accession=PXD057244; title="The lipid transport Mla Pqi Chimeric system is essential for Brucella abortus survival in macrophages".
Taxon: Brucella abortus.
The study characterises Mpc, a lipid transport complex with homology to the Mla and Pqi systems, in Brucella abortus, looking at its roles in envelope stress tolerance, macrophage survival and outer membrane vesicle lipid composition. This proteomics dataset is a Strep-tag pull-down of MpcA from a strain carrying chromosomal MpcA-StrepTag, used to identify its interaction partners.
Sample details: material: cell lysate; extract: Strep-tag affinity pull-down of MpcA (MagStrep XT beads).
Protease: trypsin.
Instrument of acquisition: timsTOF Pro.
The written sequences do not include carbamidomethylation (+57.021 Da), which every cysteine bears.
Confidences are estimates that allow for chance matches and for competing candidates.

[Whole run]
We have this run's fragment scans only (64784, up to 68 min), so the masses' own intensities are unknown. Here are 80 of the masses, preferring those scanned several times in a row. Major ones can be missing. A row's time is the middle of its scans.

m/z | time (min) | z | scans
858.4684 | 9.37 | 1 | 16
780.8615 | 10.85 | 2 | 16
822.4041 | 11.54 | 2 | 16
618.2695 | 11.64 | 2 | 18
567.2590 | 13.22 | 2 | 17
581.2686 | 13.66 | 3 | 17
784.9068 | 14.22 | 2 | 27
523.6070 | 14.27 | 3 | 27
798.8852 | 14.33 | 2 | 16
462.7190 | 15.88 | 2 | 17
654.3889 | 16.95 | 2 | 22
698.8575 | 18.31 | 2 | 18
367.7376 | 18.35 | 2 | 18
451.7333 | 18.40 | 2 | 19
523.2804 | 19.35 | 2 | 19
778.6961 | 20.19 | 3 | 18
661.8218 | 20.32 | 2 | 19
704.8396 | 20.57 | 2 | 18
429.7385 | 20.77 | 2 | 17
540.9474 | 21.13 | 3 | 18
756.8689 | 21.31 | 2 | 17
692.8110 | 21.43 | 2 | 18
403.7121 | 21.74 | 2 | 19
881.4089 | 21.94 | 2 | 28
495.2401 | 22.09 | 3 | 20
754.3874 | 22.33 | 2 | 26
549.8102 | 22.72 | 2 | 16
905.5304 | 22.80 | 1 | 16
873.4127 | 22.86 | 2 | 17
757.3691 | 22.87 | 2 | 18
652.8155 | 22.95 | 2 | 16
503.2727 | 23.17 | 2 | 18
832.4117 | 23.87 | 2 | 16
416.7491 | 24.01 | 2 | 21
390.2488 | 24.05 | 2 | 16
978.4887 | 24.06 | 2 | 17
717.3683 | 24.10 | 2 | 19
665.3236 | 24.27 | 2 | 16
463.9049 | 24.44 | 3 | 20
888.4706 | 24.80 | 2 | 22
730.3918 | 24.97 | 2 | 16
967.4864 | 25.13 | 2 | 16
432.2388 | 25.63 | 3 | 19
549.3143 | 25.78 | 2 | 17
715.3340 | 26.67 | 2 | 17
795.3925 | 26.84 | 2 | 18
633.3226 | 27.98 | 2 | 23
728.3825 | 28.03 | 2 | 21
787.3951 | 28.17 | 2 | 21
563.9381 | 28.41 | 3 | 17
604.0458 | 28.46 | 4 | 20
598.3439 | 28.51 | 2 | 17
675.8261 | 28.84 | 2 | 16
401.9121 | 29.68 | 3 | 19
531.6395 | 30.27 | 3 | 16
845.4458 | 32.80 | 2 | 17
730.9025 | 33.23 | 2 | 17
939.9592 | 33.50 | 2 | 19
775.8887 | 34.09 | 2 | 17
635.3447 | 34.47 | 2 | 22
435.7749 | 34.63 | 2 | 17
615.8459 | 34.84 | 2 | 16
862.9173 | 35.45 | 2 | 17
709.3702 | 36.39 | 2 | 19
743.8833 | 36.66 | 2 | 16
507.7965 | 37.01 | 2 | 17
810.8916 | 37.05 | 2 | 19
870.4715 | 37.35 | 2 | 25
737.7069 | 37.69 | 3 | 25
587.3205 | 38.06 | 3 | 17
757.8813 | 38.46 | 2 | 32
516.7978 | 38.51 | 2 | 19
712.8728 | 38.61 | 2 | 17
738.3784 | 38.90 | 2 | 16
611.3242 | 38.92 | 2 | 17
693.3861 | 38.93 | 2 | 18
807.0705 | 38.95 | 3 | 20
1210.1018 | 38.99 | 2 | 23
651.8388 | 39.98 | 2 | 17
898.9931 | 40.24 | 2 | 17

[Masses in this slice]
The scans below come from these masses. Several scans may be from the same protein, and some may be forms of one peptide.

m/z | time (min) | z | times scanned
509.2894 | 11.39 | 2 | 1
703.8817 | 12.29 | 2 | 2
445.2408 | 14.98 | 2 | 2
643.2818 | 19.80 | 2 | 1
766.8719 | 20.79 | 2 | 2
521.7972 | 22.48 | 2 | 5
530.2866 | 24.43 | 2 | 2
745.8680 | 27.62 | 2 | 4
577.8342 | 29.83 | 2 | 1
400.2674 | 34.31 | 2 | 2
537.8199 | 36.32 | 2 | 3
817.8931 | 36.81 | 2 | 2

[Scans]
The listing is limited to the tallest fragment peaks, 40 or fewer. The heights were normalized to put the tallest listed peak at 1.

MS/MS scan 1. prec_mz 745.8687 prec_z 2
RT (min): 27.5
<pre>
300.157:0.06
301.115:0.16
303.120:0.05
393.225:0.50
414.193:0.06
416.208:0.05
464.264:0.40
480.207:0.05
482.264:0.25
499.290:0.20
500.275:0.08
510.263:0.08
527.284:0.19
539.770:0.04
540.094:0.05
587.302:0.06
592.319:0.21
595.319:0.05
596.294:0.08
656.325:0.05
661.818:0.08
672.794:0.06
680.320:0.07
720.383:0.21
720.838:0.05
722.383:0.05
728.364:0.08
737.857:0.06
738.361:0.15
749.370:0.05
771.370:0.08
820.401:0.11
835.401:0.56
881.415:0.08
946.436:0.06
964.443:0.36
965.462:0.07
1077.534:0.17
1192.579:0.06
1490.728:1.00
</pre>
Ions assigned: 1490.728 (precursor), 835.401 (y7), 393.225 (y3), 464.264 (y4), 964.443 (y8), 592.319 (y5), 720.383 (y6), 499.290 (a5), 527.284 (b5), 1077.534 (y9), 301.115 (int GEN), 596.294 (y10^2+), 510.263 (b5-NH3), 881.415 (b8-H2O), 680.320 (y12-H2O^2+), 300.157 (b3), 414.193 (b4), 946.436 (y8-H2O), 656.325 (b6)
Assignment: LGENLEDQQAFAR, 99%
From: Cobaltochelatase subunit CobT (BruAb1_1996, Q57AN6)

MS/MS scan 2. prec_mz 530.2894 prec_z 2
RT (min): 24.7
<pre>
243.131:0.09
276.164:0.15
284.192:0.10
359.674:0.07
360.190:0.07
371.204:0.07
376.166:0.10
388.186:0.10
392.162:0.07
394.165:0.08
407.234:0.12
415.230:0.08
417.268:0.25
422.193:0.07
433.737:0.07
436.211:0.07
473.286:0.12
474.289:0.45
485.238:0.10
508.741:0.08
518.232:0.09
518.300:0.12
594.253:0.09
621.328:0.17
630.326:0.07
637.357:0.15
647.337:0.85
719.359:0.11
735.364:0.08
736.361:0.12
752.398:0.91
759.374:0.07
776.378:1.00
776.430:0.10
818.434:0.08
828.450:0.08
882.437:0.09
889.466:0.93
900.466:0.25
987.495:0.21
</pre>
Ions assigned: 776.378 (y6), 889.466 (y7), 647.337 (y5), 637.357 (b6-H2O), 276.164 (y2), 518.300 (y4), 388.186 (y3-NH3), 284.192 (b3)
Assignment: AVIEEIETR, 99%
From: Cobaltochelatase subunit CobT (BruAb1_1996, Q57AN6)

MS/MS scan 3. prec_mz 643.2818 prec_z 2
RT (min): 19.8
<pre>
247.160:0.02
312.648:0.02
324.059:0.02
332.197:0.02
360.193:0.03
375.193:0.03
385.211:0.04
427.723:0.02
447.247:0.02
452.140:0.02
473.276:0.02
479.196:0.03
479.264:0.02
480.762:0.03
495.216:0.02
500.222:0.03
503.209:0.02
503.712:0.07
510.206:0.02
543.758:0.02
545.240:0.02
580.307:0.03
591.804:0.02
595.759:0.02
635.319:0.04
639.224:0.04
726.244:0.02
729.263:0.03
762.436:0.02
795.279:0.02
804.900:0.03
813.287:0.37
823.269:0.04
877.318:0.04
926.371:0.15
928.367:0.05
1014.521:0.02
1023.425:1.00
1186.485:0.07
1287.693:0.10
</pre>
Ions assigned: -
Assignment: no confident match

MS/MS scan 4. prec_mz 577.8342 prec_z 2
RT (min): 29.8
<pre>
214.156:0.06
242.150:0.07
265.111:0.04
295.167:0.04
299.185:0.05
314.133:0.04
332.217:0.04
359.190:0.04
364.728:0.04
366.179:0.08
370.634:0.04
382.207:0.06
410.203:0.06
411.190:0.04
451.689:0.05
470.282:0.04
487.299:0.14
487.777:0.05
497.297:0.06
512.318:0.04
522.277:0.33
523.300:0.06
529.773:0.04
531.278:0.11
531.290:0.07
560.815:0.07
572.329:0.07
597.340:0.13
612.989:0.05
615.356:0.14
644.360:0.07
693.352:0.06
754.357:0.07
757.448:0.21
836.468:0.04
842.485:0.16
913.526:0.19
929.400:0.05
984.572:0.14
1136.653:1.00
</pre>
Ions assigned: 913.526 (y9), 842.485 (y8), 615.356 (y6), 487.299 (y5), 242.150 (b2), 214.156 (a2), 410.203 (b4-NH3), 364.728 (y7^2+)
Assignment: QLANLQGVVGR, 99%
From: Cobaltochelatase subunit CobT (BruAb1_1996, Q57AN6)

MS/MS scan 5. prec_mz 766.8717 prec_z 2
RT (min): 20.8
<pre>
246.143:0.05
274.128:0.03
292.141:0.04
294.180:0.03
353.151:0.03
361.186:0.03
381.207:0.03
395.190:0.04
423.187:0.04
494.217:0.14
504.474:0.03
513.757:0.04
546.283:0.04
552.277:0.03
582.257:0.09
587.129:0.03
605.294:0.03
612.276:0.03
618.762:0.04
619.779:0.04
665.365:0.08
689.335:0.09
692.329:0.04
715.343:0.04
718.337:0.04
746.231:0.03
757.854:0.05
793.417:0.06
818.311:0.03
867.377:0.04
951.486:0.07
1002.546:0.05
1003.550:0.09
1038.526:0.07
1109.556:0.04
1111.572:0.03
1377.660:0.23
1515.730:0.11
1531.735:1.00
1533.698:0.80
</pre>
Ions assigned: -
Assignment: no peptide assigned
Part of the spectrum fits: GPHMASTGQIGNSFK [z=2] - 292.141 (b3), 294.180 (y2), 494.217 (b5), 552.277 (y5), 665.365 (y6), 793.417 (y7), 867.377 (b9), 951.486 (y9), 1038.526 (y10), 1109.556 (y11), 1377.660 (y13)

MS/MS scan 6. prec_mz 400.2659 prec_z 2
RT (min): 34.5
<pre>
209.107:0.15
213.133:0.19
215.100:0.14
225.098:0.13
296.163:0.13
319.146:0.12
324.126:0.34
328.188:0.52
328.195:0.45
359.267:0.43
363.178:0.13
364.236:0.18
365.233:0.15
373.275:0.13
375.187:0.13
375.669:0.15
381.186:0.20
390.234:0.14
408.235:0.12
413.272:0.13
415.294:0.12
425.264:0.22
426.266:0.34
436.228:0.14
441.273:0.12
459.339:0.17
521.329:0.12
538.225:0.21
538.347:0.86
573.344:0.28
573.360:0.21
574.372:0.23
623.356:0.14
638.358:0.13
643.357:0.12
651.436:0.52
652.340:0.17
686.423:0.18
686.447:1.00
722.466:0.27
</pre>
Ions assigned: 686.447 (y6), 359.267 (y3), 573.360 (y5), 441.273 (b4)
Assignment: ILDVLVK, 90%
From: Chitooligosaccharide deacetylase (BruAb1_0523, Q57EM1)
Probable co-eluting peptide: TKDHAVDIALLHLR [z=4] - 425.264 (y3), 538.347 (y4), 652.340 (b6), 722.466 (y6)

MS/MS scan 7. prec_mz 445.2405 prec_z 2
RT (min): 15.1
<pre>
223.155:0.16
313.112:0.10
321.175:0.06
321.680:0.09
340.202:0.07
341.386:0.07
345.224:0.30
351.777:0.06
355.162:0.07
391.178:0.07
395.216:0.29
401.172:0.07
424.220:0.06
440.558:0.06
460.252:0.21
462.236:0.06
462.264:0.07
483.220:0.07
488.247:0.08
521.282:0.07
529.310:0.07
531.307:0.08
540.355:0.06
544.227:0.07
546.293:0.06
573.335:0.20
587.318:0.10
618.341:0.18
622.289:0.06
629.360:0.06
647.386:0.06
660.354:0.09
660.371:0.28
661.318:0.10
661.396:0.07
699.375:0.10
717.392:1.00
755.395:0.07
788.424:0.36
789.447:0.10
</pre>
Ions assigned: 717.392 (y7), 788.424 (y8), 345.224 (y3), 660.371 (y6), 460.252 (y4), 573.335 (y5), 699.375 (y7-H2O), 321.680 (y6-H2O^2+)
Assignment: TAGSLDAVR, 99%
From: Chitooligosaccharide deacetylase (BruAb1_0523, Q57EM1)

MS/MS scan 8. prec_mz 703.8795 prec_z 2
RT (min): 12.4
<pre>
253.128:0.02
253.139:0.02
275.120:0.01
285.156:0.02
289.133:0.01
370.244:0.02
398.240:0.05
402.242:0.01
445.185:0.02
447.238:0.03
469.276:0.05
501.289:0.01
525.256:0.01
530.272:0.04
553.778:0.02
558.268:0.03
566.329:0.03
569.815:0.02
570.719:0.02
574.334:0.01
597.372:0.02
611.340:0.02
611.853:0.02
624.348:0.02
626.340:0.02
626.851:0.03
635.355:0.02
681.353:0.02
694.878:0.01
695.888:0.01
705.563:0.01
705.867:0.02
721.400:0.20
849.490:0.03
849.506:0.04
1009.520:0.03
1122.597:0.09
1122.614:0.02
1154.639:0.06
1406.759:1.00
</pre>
Ions assigned: 1406.759 (precursor), 1122.597 (y9), 398.240 (b4), 1009.520 (y8), 370.244 (a4), 285.156 (b3), 694.878 (precursor-H2O^2+)
Assignment: NLGLM(+15.99)M(+15.99)REGLLK, 35% or something else, 65%
From: Cobaltochelatase subunit CobT (BruAb1_1996, Q57AN6), if the peptide is right

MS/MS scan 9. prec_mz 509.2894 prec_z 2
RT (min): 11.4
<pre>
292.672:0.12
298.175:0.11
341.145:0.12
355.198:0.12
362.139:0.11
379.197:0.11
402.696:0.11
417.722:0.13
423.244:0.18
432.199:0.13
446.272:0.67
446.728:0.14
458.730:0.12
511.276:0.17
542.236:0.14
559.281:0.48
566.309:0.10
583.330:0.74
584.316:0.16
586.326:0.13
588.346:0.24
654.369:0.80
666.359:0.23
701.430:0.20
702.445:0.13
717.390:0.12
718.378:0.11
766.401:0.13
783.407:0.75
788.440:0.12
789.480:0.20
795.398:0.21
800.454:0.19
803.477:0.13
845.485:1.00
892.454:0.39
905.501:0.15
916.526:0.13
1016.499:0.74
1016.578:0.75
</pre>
Compared with scan 7, this peptide measures about 128.10 Da heavier. Shifted by that mass: scan 7's y4 to 588.346 (y5 here), y5 to 701.430 (y6 here), y7 to 845.485 (y8 here), y8 to 916.526 (y9 here).
Ions assigned: 845.485 (y8), 588.346 (y5), 701.430 (y6), 423.244 (y8^2+), 916.526 (y9)
Assignment: TAGSLDAVRK, 90%
From: Chitooligosaccharide deacetylase (BruAb1_0523, Q57EM1)
Probable co-eluting peptide: TMEAHGLTR [z=2] - 362.139 (b3), 446.272 (y4), 583.330 (y5), 654.369 (y6), 783.407 (y7)

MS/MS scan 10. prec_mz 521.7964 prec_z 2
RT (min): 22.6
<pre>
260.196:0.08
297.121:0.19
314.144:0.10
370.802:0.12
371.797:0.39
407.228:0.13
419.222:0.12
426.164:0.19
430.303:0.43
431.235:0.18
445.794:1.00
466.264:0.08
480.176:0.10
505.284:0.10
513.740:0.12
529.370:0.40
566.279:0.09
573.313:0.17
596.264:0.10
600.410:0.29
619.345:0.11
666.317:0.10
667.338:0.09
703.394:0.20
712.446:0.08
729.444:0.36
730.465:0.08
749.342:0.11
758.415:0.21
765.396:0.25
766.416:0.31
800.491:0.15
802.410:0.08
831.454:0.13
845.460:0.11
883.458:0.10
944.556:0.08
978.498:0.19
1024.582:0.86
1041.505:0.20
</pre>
Ions assigned: 430.303 (y4), 529.370 (y5), 729.444 (y7), 600.410 (y6), 765.396 (b8-H2O), 297.121 (b3-NH3), 426.164 (b4-NH3), 800.491 (y8), 666.317 (b7-H2O), 596.264 (b6-NH3), 314.144 (b3), 260.196 (y2)
Assignment: QNAEAVAVLK, 99%
From: Chitooligosaccharide deacetylase (BruAb1_0523, Q57EM1)

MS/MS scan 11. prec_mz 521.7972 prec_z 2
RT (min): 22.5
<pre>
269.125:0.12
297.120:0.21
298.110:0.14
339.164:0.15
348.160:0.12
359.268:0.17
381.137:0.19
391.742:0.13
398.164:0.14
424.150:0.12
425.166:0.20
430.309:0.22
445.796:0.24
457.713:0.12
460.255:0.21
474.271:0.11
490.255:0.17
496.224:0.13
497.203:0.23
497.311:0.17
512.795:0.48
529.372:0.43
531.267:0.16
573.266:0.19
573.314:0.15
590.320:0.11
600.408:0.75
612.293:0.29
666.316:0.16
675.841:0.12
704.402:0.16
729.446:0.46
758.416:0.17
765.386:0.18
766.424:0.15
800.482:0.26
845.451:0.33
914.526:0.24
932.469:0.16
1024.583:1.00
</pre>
The same precursor as scan 10 and at about the same time. Recurring here: that scan's y4, y5, y6, y7 and y8.
Ions assigned: 600.408 (y6), 512.795 (precursor-H2O^2+), 729.446 (y7), 529.372 (y5), 800.482 (y8), 914.526 (y9), 497.203 (b5-NH3), 430.309 (y4), 297.120 (b3-NH3), 765.386 (b8-H2O), 359.268 (y3), 666.316 (b7-H2O), 496.224 (b5-H2O), 391.742 (y8-H2O^2+)
Assignment: QNAEAVAVLK, 99%
From: Chitooligosaccharide deacetylase (BruAb1_0523, Q57EM1)

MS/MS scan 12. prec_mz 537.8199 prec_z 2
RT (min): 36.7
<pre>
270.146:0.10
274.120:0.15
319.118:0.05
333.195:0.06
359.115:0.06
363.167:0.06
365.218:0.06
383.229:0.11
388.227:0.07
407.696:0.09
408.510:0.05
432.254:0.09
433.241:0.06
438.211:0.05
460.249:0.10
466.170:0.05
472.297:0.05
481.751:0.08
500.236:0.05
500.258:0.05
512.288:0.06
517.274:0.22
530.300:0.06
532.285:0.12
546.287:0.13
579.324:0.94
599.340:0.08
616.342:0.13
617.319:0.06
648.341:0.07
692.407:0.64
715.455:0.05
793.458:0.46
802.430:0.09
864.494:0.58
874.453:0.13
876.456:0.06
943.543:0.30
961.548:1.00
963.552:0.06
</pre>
Ions assigned: 961.548 (y9), 579.324 (y5), 692.407 (y6), 864.494 (y8), 793.458 (y7), 943.543 (y9-H2O), 383.229 (b4), 270.146 (int PAT), 432.254 (y4), 388.227 (y7-H2O^2+), 365.218 (b4-H2O), 433.241 (int ATIF), 530.300 (int PATIF)
Assignment: IPATIFVTGR, 99%
From: Chitooligosaccharide deacetylase (BruAb1_0523, Q57EM1)

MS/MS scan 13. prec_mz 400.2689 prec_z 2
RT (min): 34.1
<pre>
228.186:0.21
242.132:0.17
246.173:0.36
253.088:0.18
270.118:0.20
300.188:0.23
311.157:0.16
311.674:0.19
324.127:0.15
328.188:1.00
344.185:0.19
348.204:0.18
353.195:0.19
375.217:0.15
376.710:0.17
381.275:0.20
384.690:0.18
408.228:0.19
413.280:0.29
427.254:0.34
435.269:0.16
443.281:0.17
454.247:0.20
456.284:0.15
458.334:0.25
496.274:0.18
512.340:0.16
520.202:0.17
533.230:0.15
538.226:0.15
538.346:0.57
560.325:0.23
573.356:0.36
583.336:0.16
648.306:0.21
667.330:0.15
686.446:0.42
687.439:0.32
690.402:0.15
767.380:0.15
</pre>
Ions assigned: 686.446 (y6), 573.356 (y5), 458.334 (y4)
Assignment: ILDVLVK, 90%
From: Chitooligosaccharide deacetylase (BruAb1_0523, Q57EM1)

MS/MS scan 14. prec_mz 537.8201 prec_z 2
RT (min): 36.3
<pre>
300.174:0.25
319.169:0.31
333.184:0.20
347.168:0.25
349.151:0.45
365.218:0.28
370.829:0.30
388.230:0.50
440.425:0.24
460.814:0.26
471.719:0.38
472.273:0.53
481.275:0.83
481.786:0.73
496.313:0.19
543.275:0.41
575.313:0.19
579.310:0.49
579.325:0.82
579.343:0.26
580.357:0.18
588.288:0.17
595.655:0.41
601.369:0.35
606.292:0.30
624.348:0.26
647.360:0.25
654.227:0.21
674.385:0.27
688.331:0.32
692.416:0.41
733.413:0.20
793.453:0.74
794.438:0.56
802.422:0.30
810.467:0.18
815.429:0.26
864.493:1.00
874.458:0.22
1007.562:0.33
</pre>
The same precursor as scan 12 and at about the same time. Recurring here: that scan's y5, y6, y7 and y8.
Ions assigned: 864.493 (y8), 481.275 (y9^2+), 579.325 (y5), 793.453 (y7), 472.273 (y9-H2O^2+), 388.230 (y7-H2O^2+), 692.416 (y6), 365.218 (b4-H2O), 333.184 (y3), 496.313 (b5)
Assignment: IPATIFVTGR, 99%
From: Chitooligosaccharide deacetylase (BruAb1_0523, Q57EM1)

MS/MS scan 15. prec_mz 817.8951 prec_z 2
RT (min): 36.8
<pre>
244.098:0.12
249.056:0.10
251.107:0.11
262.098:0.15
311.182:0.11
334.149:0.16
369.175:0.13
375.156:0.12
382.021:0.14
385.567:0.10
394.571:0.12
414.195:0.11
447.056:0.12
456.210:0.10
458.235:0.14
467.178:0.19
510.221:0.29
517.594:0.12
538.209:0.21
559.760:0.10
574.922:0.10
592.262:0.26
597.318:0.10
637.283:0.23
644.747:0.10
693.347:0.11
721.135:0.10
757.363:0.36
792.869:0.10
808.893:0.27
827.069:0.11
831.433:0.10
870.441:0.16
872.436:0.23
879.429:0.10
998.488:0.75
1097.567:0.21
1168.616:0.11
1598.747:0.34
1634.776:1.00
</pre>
Ions assigned: 1634.776 (precursor), 998.488 (y9), 757.363 (y7), 510.221 (a5), 808.893 (precursor-H2O^2+), 637.283 (b6), 538.209 (b5), 1097.567 (y10), 467.178 (b4), 870.441 (y8), 251.107 (b2), 1168.616 (y11)
Assignment: YSTDAVQLATSMGYK, 90%
From: Chitooligosaccharide deacetylase (BruAb1_0523, Q57EM1)

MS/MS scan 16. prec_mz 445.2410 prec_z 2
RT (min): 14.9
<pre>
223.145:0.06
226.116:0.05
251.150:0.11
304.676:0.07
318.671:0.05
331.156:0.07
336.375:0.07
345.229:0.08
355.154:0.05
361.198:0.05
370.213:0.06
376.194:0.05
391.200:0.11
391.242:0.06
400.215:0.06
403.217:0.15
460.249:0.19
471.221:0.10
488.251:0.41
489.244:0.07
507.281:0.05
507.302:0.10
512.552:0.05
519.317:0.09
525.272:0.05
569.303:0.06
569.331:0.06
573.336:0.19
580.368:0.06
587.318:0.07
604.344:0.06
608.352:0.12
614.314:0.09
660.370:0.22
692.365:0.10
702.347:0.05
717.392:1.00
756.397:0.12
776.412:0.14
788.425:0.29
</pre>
Same precursor as scan 7 and at about the same time. The peaks in common include scan 7's y3, y4, y5, y6, y7 and y8.
Ions assigned: 717.392 (y7), 788.425 (y8), 660.370 (y6), 460.249 (y4), 573.336 (y5), 345.229 (y3)
Assignment: TAGSLDAVR, 99%
From: Chitooligosaccharide deacetylase (BruAb1_0523, Q57EM1)

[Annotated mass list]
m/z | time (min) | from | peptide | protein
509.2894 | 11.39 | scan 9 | TAGSLDAVRK | Chitooligosaccharide deacetylase (Q57EM1)
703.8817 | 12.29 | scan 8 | NLGLM(+15.99)M(+15.99)REGLLK (only a guess) | Cobaltochelatase subunit CobT (Q57AN6), if the peptide is right
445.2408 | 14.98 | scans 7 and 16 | TAGSLDAVR | Chitooligosaccharide deacetylase (Q57EM1)
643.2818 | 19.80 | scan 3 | unknown | -
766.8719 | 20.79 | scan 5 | unknown | -
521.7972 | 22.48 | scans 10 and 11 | QNAEAVAVLK | Chitooligosaccharide deacetylase (Q57EM1)
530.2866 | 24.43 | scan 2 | AVIEEIETR | Cobaltochelatase subunit CobT (Q57AN6)
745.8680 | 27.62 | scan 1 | LGENLEDQQAFAR | Cobaltochelatase subunit CobT (Q57AN6)
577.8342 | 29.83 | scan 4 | QLANLQGVVGR | Cobaltochelatase subunit CobT (Q57AN6)
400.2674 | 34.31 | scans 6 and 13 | ILDVLVK | Chitooligosaccharide deacetylase (Q57EM1)
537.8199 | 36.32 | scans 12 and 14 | IPATIFVTGR | Chitooligosaccharide deacetylase (Q57EM1)
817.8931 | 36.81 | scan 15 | YSTDAVQLATSMGYK | Chitooligosaccharide deacetylase (Q57EM1)

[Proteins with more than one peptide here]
- Scans 1, 2 and 4: 3 peptides of Cobaltochelatase subunit CobT (BruAb1_1996, Q57AN6). These scans cover residues 194-206, 346-356 and 565-573 of its 633 residues. Scan 8 may belong here too.
- Scans 6, 7, 9, 10, 11, 12, 13, 14, 15 and 16: 6 peptides of Chitooligosaccharide deacetylase (BruAb1_0523, Q57EM1). These scans cover residues 68-74, 77-86, 90-99, 129-138 and 165-179 of its 272 residues.